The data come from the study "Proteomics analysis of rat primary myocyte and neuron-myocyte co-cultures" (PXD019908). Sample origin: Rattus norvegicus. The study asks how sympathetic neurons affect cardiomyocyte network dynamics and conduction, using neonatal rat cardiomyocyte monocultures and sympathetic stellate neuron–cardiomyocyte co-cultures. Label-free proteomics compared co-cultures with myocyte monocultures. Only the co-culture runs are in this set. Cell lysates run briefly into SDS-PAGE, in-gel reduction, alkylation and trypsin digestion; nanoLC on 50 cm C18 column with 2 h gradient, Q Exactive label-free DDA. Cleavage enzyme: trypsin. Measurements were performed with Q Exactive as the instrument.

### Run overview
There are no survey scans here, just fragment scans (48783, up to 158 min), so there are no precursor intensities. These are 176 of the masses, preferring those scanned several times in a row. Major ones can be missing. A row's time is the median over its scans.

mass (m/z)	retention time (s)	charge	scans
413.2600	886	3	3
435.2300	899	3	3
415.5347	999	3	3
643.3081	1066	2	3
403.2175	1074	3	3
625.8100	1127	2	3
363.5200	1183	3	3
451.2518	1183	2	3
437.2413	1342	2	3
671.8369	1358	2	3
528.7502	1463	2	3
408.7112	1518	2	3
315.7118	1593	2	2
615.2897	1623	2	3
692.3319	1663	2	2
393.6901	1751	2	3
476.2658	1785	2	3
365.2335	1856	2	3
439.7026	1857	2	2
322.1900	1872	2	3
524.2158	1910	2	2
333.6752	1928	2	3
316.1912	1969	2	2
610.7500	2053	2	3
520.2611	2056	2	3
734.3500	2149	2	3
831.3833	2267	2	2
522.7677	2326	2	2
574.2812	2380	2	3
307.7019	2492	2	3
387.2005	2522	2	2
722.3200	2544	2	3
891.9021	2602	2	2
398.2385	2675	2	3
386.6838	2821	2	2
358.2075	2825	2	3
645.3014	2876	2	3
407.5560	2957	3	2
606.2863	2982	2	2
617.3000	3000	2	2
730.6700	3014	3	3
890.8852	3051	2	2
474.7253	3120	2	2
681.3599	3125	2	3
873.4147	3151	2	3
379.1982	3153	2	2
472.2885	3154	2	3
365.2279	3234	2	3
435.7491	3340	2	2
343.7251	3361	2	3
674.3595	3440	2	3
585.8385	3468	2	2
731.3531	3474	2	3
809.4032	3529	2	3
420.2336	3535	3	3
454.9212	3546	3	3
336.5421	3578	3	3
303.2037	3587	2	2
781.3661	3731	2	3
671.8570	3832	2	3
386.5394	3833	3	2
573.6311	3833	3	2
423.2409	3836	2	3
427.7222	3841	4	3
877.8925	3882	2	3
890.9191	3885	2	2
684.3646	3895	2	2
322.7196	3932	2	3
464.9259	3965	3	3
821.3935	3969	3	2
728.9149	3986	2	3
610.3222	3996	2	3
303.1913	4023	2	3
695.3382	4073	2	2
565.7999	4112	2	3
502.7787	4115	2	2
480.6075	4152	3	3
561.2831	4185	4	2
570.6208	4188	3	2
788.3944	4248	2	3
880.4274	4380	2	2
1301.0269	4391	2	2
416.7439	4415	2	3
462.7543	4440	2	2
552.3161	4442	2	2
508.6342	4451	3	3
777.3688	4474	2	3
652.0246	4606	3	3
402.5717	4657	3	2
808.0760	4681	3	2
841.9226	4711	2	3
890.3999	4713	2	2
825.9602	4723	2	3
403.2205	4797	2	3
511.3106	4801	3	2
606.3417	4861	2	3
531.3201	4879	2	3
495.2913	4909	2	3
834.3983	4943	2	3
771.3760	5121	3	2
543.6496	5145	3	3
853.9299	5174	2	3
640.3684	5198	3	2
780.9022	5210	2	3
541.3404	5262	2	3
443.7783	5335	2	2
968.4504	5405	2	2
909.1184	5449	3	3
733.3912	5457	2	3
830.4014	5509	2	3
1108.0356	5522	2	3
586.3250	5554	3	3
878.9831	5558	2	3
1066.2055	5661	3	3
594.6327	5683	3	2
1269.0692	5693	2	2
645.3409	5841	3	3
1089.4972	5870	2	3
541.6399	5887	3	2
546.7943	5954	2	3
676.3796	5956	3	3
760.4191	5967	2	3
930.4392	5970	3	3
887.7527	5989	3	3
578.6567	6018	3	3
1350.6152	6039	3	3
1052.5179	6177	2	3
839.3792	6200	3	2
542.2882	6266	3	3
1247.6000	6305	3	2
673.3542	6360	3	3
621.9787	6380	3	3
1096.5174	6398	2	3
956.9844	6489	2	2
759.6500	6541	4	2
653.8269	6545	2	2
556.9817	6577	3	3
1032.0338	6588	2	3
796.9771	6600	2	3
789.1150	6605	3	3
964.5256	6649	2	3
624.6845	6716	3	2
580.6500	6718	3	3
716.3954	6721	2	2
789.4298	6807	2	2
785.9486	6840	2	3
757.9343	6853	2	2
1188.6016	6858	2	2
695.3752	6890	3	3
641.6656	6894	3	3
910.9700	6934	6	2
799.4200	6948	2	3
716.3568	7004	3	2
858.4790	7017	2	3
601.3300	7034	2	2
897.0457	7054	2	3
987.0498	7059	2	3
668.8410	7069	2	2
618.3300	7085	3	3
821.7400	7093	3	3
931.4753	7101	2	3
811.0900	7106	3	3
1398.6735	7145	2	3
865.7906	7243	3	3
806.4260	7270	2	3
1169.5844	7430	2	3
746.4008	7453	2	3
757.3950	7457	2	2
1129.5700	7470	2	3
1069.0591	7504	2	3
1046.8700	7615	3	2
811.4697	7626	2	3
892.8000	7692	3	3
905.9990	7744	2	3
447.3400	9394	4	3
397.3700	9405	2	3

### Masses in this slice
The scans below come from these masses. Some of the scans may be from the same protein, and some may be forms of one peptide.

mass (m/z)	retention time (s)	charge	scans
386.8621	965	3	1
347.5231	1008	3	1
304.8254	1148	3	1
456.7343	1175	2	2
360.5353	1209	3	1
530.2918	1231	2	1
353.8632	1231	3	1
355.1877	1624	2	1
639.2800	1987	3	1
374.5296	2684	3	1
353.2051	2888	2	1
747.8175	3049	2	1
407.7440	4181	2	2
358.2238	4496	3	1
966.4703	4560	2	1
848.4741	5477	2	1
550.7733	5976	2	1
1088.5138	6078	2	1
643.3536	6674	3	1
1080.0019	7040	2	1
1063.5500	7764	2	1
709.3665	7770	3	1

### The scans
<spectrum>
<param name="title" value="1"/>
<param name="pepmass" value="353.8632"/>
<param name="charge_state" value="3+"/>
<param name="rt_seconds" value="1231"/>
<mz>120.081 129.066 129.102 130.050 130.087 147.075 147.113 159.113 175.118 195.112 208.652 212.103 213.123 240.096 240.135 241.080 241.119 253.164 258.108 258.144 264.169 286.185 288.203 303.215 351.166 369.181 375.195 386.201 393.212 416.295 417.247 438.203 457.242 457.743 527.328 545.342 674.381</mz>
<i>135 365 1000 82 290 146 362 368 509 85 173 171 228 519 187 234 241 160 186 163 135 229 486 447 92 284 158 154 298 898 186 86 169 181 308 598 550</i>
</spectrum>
Peptide: KEQEELRK (99%)
From: GDP-fucose protein O-fucosyltransferase 2 (Pofut2, D3ZUN5)
Fragment ions:
mz,ion
129.102,y1-H2O
130.087,y1-NH3
147.113,y1
208.652,y3(2+)
240.096,EQ-H2O internal
240.135,b2-H2O
241.119,b2-NH3
258.108,EQ internal
258.144,b2
264.169,y4-H2O(2+)
286.185,y2-NH3
303.215,y2
369.181,b3-NH3
386.201,b3
393.212,y6-NH3(2+)
416.295,y3
457.242,b7(2+)
457.743,b7(2+)+i
527.328,y4-H2O
545.342,y4
674.381,y5

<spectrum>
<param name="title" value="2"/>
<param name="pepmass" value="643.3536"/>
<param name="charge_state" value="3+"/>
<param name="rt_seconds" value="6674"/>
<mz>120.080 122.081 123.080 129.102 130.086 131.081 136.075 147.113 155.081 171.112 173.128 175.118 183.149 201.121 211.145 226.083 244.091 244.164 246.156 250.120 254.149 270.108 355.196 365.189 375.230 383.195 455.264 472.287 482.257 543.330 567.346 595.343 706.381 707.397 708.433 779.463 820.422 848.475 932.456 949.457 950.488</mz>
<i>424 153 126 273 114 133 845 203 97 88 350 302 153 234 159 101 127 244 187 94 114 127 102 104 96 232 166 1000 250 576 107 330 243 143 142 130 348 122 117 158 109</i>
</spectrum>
Peptide: no peptide assigned

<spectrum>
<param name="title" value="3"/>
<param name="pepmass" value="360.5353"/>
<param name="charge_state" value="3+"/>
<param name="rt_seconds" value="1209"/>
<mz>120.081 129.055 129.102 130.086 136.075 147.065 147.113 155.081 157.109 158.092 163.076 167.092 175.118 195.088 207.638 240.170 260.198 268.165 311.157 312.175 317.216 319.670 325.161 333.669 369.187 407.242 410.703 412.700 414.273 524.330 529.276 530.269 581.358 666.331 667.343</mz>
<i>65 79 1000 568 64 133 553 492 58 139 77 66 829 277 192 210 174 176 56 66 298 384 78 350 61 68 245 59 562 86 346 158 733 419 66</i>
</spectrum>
Peptide: RKEDHPGIK (99%)
From: Glutathione S-transferase omega-1 (Gsto1, Q9Z339)
Fragment ions:
mz,ion
129.102,y1-H2O
130.086,y1-NH3
147.113,y1
155.081,PG internal
207.638,y4(2+)
260.198,y2
268.165,PGI internal
317.216,y3
325.161,b5-NH3(2+)
333.669,b5(2+)
410.703,b7(2+)
414.273,y4
529.276,b4
666.331,b5

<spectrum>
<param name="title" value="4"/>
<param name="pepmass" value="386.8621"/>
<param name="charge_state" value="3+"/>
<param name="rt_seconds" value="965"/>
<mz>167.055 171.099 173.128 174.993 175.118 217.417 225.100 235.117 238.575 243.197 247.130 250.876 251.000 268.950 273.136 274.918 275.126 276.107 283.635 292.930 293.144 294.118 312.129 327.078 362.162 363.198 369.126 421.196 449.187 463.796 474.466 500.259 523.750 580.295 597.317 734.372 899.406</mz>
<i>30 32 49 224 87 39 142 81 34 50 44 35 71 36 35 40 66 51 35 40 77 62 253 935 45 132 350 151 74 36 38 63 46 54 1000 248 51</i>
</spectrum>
Peptide: ISSHHPHTSR (99%)
From: Proteasome inhibitor PI31 subunit (Psmf1, Q5XIU5)
Fragment ions:
mz,ion
173.128,a2
175.118,y1
294.118,SSH-H2O internal
312.129,SSH internal
363.198,y3
449.187,SSHH internal
500.259,y4
580.295,y5-NH3
597.317,y5
734.372,y6

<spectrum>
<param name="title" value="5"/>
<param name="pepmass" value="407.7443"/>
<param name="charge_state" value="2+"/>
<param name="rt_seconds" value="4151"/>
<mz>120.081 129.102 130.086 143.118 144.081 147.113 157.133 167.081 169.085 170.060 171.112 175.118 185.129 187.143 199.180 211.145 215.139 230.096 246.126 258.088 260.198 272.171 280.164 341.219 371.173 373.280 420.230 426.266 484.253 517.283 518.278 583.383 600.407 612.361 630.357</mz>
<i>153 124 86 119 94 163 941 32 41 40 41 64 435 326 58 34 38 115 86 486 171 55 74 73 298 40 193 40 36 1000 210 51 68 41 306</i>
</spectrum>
Peptide: AIIPC[Carbamidomethyl]IK (50%); alternatively AILPC[Carbamidomethyl]IK (50%)
Mass alone cannot separate the I and L versions.
From: RNA helicase (Eif4a1, F7F7A6)
Fragment ions (top candidate):
mz,ion
129.102,y1-H2O
130.086,y1-NH3
147.113,y1
157.133,a2
185.129,b2
211.145,IP internal
260.198,y2
371.173,IPC[Carbamidomethyl] internal
420.230,y3
517.283,y4
630.357,y5

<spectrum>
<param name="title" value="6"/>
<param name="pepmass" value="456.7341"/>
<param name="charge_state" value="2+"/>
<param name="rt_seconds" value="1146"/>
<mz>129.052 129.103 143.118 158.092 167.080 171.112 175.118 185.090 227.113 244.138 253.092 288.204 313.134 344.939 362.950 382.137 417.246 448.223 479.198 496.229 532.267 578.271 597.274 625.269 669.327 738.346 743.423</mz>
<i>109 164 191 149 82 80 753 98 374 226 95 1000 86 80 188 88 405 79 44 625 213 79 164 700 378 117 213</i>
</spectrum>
Peptide: SRHDEIR (99%)
From: Pituitary tumor-transforming gene 1 protein-interacting protein (Pttg1ip, Q6P767)
Fragment ions:
mz,ion
158.092,y1-NH3
175.118,y1
227.113,b2-NH3
244.138,b2
253.092,HD internal
288.204,y2
313.134,b5(2+)
382.137,HDE internal
417.246,y3
448.223,precursor-NH3(2+)
479.198,b4-NH3
496.229,b4
532.267,y4
597.274,a5
625.269,b5
669.327,y5
738.346,b6

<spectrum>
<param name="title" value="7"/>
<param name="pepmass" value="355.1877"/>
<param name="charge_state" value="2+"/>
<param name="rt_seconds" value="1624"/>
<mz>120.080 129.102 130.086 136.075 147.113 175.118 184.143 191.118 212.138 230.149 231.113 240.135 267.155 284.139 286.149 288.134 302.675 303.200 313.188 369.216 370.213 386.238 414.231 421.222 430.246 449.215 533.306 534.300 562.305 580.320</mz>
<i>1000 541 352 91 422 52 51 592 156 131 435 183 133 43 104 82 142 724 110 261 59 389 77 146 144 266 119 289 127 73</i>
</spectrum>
Peptide: not identified

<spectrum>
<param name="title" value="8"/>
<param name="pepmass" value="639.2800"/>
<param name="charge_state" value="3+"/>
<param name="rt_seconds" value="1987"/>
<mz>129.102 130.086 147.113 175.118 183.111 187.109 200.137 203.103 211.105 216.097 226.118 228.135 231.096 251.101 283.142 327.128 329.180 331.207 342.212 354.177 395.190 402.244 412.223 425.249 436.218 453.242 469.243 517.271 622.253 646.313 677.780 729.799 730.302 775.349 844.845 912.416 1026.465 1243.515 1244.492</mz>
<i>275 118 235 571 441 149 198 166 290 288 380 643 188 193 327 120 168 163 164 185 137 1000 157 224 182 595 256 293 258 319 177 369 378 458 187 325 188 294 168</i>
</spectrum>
Peptide: LNTESQGC[Carbamidomethyl]NHEEDAGVR (90%)
From: Lysyl oxidase homolog 2 (Loxl2, B5DF27)
Fragment ions:
mz,ion
175.118,y1
200.137,a2
203.103,TE-CO internal
211.105,b2-NH3
216.097,NT internal
228.135,b2
231.096,TE internal
329.180,b3
331.207,y3
402.244,y4
517.271,y5
622.253,y11(2+)
646.313,y6
677.780,y12-NH3(2+)
729.799,y13(2+)
730.302,y13(2+)+i
775.349,y7
844.845,y15(2+)
912.416,y8
1026.465,y9
1243.515,y11

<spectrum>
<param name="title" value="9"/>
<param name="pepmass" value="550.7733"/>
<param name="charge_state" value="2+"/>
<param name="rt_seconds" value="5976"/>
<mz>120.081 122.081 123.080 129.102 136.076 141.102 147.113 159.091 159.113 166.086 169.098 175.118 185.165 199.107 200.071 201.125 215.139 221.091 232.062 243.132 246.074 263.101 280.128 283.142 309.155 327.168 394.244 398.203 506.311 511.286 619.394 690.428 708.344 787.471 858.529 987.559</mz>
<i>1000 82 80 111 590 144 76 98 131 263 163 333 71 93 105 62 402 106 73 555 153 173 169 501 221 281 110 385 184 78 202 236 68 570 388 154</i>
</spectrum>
Peptide: none found

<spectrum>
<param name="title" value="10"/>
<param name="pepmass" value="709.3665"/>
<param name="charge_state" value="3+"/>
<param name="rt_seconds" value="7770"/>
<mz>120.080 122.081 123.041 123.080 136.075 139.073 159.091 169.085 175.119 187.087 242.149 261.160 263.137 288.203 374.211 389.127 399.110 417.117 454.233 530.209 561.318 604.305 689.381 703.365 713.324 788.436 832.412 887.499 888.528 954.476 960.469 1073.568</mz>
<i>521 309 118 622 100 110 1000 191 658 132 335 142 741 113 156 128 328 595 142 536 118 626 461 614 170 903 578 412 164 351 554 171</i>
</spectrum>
Peptide: APDLQGMLQVLQEVTEAQR (99%)
From: Similar to 9230105E10Rik protein (Trim5, F7FKX1)
Fragment ions:
mz,ion
175.119,y1
374.211,y3
604.305,y5
703.365,y6
713.324,b7
832.412,y7
954.476,b9
960.469,y8
1073.568,y9

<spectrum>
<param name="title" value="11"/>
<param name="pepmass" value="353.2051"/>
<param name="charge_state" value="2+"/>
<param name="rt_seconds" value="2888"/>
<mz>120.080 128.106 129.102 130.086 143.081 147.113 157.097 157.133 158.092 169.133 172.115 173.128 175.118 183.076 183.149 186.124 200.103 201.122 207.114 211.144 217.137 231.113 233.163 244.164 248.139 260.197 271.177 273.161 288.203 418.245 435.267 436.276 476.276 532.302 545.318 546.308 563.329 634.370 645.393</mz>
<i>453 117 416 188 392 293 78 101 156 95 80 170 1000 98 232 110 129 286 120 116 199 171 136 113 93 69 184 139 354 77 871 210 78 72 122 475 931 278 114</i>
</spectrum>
Peptide: AAGALFR (95%)
From: Ferrochelatase (Fech_predicted, A6IXN9)
Fragment ions:
mz,ion
120.080,imm F
143.081,b2
158.092,y1-NH3
175.118,y1
200.103,b3
418.245,y3-NH3
435.267,y3
546.308,y5-NH3
563.329,y5
634.370,y6

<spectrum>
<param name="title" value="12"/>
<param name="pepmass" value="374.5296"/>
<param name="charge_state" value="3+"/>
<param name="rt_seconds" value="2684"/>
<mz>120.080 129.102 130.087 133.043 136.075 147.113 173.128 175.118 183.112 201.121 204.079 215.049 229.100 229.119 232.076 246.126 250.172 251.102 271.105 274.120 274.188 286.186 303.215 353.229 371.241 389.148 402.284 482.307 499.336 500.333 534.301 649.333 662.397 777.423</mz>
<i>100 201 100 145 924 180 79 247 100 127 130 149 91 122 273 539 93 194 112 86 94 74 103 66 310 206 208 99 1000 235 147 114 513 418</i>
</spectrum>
Peptide: AC[Carbamidomethyl]LDYPVRK (99%)
From: Pituitary tumor-transforming gene 1 protein-interacting protein (Pttg1ip, Q6P767)
Fragment ions:
mz,ion
129.102,y1-H2O
130.087,y1-NH3
133.043,imm C(cam)
136.075,imm Y
147.113,y1
204.079,a2
229.119,LD internal
232.076,b2
246.126,C[Carbamidomethyl]L-CO internal
250.172,y4(2+)
274.120,C[Carbamidomethyl]L internal
286.186,y2-NH3
303.215,y2
353.229,PVR internal
389.148,C[Carbamidomethyl]LD internal
402.284,y3
482.307,y4-NH3
499.336,y4
662.397,y5
777.423,y6

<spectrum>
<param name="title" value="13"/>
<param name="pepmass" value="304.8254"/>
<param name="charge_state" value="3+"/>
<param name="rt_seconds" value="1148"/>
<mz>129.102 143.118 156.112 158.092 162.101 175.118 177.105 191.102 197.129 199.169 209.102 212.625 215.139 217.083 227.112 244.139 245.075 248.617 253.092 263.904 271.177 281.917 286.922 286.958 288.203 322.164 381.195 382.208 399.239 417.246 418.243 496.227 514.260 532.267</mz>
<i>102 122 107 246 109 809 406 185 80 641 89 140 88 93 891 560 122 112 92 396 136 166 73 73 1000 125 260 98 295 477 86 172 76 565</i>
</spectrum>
Same neutral mass as scan 6, in a different charge state and at about the same time. The peaks in common include that scan's b2, b4, y1, y2, y3 and y4.
Peptide: SRHDEIR (99%)
From: Pituitary tumor-transforming gene 1 protein-interacting protein (Pttg1ip, Q6P767)
Fragment ions:
mz,ion
158.092,y1-NH3
175.118,y1
191.102,b3(2+)
217.083,DE-CO internal
227.112,b2-NH3
244.139,b2
245.075,DE internal
248.617,b4(2+)
253.092,HD internal
271.177,y2-NH3
288.203,y2
381.195,b3
399.239,y3-H2O
417.246,y3
496.227,b4
514.260,y4-H2O
532.267,y4

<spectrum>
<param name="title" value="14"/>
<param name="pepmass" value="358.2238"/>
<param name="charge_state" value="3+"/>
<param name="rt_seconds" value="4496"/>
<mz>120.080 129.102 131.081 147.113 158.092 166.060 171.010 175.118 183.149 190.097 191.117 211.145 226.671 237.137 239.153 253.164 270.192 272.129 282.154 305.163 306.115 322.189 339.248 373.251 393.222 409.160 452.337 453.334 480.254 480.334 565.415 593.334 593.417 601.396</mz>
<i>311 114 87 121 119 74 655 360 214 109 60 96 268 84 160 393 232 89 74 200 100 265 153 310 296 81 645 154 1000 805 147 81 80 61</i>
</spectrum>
Peptide: IRPILSAFR (99%)
From: Lysyl oxidase homolog 2 (Loxl2, B5DF27)
Fragment ions:
mz,ion
120.080,imm F
158.092,y1-NH3
175.118,y1
183.149,PI-CO internal
211.145,PI internal
253.164,b2-NH3
270.192,b2
305.163,y2-NH3
322.189,y2
339.248,a3
393.222,y3
480.254,y4
480.334,b4
565.415,a5
593.334,y5
593.417,b5

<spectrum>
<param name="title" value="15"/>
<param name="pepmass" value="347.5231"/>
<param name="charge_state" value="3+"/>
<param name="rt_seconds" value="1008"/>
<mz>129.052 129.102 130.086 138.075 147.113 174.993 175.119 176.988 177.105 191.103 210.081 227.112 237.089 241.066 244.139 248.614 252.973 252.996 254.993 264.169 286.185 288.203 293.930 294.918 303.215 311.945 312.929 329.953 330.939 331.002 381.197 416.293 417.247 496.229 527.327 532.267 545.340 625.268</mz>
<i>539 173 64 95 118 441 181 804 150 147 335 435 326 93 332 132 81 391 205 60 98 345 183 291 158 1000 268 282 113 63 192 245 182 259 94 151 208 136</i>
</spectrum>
Against scan 13, this peptide measures about 128.09 Da heavier. Recurring here: scan 13's b2, b3, b3(2+), b4 and b4(2+). Moved by the same mass: scan 13's y1 to 303.215 (y2 here), y2 to 416.293 (y3 here), y3 to 545.340 (y4 here).
Peptide: SRHDEIRK (99%)
From: Pituitary tumor-transforming gene 1 protein-interacting protein (Pttg1ip, Q6P767)
Fragment ions:
mz,ion
129.102,y1-H2O
130.086,y1-NH3
147.113,y1
191.103,b3(2+)
227.112,b2-NH3
244.139,b2
248.614,b4(2+)
264.169,y4-H2O(2+)
286.185,y2-NH3
303.215,y2
381.197,b3
416.293,y3
496.229,b4
527.327,y4-H2O
545.340,y4
625.268,b5

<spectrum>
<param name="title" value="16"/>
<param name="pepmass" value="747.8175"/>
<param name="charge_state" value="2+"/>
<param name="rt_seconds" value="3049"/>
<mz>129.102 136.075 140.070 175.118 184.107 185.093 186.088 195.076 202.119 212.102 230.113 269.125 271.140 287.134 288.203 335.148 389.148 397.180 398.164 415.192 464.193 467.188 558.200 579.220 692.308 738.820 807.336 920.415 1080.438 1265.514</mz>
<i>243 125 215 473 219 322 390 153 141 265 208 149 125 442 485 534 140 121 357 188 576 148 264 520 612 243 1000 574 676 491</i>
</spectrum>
Peptide: QTGQC[Carbamidomethyl]LDIDEC[Carbamidomethyl]R (99%)
From: Fibulin-5 (Fbln5, Q9WVH8)
Fragment ions:
mz,ion
175.118,y1
186.088,GQ internal
202.119,a2
212.102,b2-H2O
230.113,b2
269.125,b3-H2O
287.134,b3
335.148,y2
389.148,C[Carbamidomethyl]LD internal
397.180,b4-H2O
398.164,b4-NH3
415.192,b4
464.193,y3
558.200,b5-NH3
579.220,y4
692.308,y5
738.820,precursor-H2O(2+)
807.336,y6
920.415,y7
1080.438,y8
1265.514,y10

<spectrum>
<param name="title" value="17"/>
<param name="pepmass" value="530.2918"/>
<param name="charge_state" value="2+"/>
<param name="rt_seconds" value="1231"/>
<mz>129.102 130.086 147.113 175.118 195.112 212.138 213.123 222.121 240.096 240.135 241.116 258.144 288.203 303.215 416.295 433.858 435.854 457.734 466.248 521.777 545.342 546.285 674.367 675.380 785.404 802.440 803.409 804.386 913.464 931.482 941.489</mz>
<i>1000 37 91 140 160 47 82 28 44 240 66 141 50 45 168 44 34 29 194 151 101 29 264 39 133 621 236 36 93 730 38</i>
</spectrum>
Same neutral mass as scan 1, at another charge and at about the same time. Shared peaks include that scan's b2, y1, y2, y3 and y4.
Peptide: KEQEELRK (99%)
From: GDP-fucose protein O-fucosyltransferase 2 (Pofut2, D3ZUN5)
Fragment ions:
mz,ion
129.102,y1-H2O
130.086,y1-NH3
147.113,y1
240.135,b2-H2O
241.116,b2-NH3
258.144,b2
303.215,y2
416.295,y3
457.734,y7-NH3(2+)
466.248,y7(2+)
521.777,precursor-NH3(2+)
545.342,y4
785.404,y6-NH3
802.440,y6
913.464,b7
931.482,y7

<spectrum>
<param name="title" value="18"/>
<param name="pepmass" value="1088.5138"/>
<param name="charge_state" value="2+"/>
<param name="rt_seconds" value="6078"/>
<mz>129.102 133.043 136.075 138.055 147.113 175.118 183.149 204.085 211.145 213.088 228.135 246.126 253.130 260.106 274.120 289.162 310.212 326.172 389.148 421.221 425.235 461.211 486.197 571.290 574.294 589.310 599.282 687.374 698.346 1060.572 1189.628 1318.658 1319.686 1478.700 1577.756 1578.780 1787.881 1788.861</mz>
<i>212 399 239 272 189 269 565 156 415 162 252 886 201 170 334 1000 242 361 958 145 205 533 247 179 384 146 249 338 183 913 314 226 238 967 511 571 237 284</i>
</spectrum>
Peptide: C[Carbamidomethyl]IDPIVC[Carbamidomethyl]EEPYLLIGDNR (90%)
From: Fibulin-5 (Fbln5, Q9WVH8)
Fragment ions:
mz,ion
133.043,a1
136.075,imm Y
175.118,y1
183.149,PI-CO internal
211.145,PI internal
213.088,DP internal
246.126,a2
260.106,VC[Carbamidomethyl] internal
274.120,b2
289.162,y2
310.212,PIV internal
326.172,IDP internal
389.148,b3
425.235,DPIV internal
461.211,y4
486.197,b4
571.290,a5
574.294,y5
599.282,b5
687.374,y6
698.346,b6
1060.572,y9
1189.628,y10
1318.658,y11
1478.700,y12
1577.756,y13
1787.881,y15

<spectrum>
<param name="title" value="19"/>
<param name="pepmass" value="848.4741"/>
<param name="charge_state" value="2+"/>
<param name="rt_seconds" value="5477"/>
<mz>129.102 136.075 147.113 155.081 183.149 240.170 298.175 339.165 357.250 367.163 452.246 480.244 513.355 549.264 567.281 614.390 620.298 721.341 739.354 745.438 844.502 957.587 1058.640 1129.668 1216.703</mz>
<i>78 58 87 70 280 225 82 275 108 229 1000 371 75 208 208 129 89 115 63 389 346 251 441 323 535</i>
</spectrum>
Peptide: [Gln->pyro-Glu]-QTGPISATLVMTRPIK (99%)
From: Fibulin-5 (Fbln5, Q9WVH8)
Fragment ions:
mz,ion
129.102,y1-H2O
147.113,y1
155.081,GP internal
298.175,PIS internal
339.165,a4
357.250,y3
367.163,b4
452.246,a5
480.244,b5
513.355,y4
549.264,b6-H2O
567.281,b6
614.390,y5
620.298,b7-H2O
721.341,b8-H2O
739.354,b8
745.438,y6
844.502,y7
957.587,y8
1058.640,y9
1129.668,y10
1216.703,y11

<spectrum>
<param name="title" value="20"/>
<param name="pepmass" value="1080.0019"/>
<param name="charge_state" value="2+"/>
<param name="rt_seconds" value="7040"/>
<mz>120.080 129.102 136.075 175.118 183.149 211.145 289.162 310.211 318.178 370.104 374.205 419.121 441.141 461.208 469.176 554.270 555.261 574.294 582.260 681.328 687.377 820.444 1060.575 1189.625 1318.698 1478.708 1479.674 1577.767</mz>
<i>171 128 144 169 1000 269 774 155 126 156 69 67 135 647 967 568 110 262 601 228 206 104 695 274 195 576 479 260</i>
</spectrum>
Against scan 18, the neutral mass is about 17.02 Da lighter. Recurring here: that scan's y2, y4, y5, y6, y9, y10, y12 and y13. Shifted by that mass: scan 18's b4 to 469.176, b5 to 582.260, b6 to 681.328.
Peptide: C[Pyro-carbamidomethyl]IDPIVC[Carbamidomethyl]EEPYLLIGDNR (70%)
From: Fibulin-5 (Fbln5, Q9WVH8), if the peptide is right
Fragment ions:
mz,ion
136.075,imm Y
175.118,y1
183.149,PI-CO internal
211.145,PI internal
289.162,y2
310.211,PIV internal
374.205,PYL internal
419.121,C[Carbamidomethyl]EE internal
461.208,y4
469.176,b4
574.294,y5
582.260,b5
681.328,b6
687.377,y6
1060.575,y9
1189.625,y10
1478.708,y12
1577.767,y13

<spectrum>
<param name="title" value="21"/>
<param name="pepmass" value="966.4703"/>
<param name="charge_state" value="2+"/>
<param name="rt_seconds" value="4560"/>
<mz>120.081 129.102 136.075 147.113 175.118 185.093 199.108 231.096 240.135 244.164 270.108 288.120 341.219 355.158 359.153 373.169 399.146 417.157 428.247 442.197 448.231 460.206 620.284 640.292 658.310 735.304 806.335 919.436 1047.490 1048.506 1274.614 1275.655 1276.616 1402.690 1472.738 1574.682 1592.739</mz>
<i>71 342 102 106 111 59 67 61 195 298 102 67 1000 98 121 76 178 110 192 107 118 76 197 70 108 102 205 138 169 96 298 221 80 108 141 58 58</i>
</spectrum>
Peptide: EKDSPTPETFQMLSPPK (90%)
From: procollagen-lysine 5-dioxygenase (Plod2, D3ZQR7)
Fragment ions:
mz,ion
120.081,imm F
129.102,y1-H2O
147.113,y1
185.093,SP internal
199.108,PT internal
231.096,ET internal
240.135,b2-H2O
244.164,y2
341.219,y3
355.158,b3-H2O
373.169,b3
428.247,y4
442.197,b4-H2O
460.206,b4
640.292,b6-H2O
658.310,b6
1472.738,y13
1574.682,b14-NH3

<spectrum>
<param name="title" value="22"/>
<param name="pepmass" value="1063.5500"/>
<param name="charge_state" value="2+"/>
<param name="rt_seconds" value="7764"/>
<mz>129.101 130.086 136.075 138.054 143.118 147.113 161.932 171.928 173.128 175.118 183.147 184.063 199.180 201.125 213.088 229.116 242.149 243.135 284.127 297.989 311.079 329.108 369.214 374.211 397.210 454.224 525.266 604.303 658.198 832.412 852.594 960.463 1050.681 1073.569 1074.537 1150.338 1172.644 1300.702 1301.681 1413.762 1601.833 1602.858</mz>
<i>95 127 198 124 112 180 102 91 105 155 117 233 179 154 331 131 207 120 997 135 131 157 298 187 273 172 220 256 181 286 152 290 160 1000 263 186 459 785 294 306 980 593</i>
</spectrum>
Same neutral mass as scan 10, in a different charge state and at about the same time. The peaks in common include scan 10's y1, y3, y5, y7, y8 and y9.
Peptide: APDLQGMLQVLQEVTEAQR (99%)
From: Similar to 9230105E10Rik protein (Trim5, F7FKX1)
Fragment ions:
mz,ion
173.128,VT-CO internal
175.118,y1
201.125,VT internal
213.088,PD internal
229.116,DL internal
242.149,LQ internal
284.127,b3
369.214,a4
374.211,y3
397.210,b4
525.266,b5
604.303,y5
832.412,y7
960.463,y8
1073.569,y9
1172.644,y10
1300.702,y11
1413.762,y12
1601.833,y14

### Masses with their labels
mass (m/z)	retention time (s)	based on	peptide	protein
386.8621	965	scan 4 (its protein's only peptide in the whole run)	ISSHHPHTSR	Psmf1 (rests on one peptide)
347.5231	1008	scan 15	SRHDEIRK	Pttg1ip
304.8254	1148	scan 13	SRHDEIR	Pttg1ip
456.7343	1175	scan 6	SRHDEIR	Pttg1ip
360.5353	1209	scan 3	RKEDHPGIK	Gsto1
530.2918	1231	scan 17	KEQEELRK	Pofut2
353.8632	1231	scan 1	KEQEELRK	Pofut2
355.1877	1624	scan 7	unknown	-
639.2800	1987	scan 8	LNTESQGC[Carbamidomethyl]NHEEDAGVR	Loxl2
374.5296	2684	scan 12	AC[Carbamidomethyl]LDYPVRK	Pttg1ip
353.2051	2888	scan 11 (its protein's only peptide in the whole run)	AAGALFR	Ferrochelatase (A6IXN9) (rests on one peptide)
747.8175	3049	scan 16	QTGQC[Carbamidomethyl]LDIDEC[Carbamidomethyl]R	Fbln5
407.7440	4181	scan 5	AIIPC[Carbamidomethyl]IK (I or L uncertain)	Eif4a1
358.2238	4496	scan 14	IRPILSAFR	Loxl2
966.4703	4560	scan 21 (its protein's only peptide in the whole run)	EKDSPTPETFQMLSPPK	Plod2 (rests on one peptide)
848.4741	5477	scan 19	[Gln->pyro-Glu]-QTGPISATLVMTRPIK	Fbln5
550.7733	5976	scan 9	unknown	-
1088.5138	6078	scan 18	C[Carbamidomethyl]IDPIVC[Carbamidomethyl]EEPYLLIGDNR	Fbln5
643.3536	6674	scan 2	unknown	-
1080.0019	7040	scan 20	C[Pyro-carbamidomethyl]IDPIVC[Carbamidomethyl]EEPYLLIGDNR (uncertain)	Fbln5, if the peptide is right
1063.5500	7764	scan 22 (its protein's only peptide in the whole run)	APDLQGMLQVLQEVTEAQR	Trim5 (rests on one peptide)
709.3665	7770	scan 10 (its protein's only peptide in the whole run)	APDLQGMLQVLQEVTEAQR	Trim5 (rests on one peptide)

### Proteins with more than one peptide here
- Scans 6, 12, 13 and 15: 3 peptides of Pituitary tumor-transforming gene 1 protein-interacting protein (Pttg1ip, Q6P767). These scans cover residues 62-70 and 153-160 of its 174 residues.
- Scans 8 and 14: 2 peptides of Lysyl oxidase homolog 2 (Loxl2, B5DF27). These scans cover residues 191-199 and 410-426 of its 776 residues.
- Scans 16, 18 and 19: 3 peptides of Fibulin-5 (Fbln5, Q9WVH8). These scans cover residues 36-47, 314-331 and 396-411 of its 448 residues. Scan 20 may belong here too.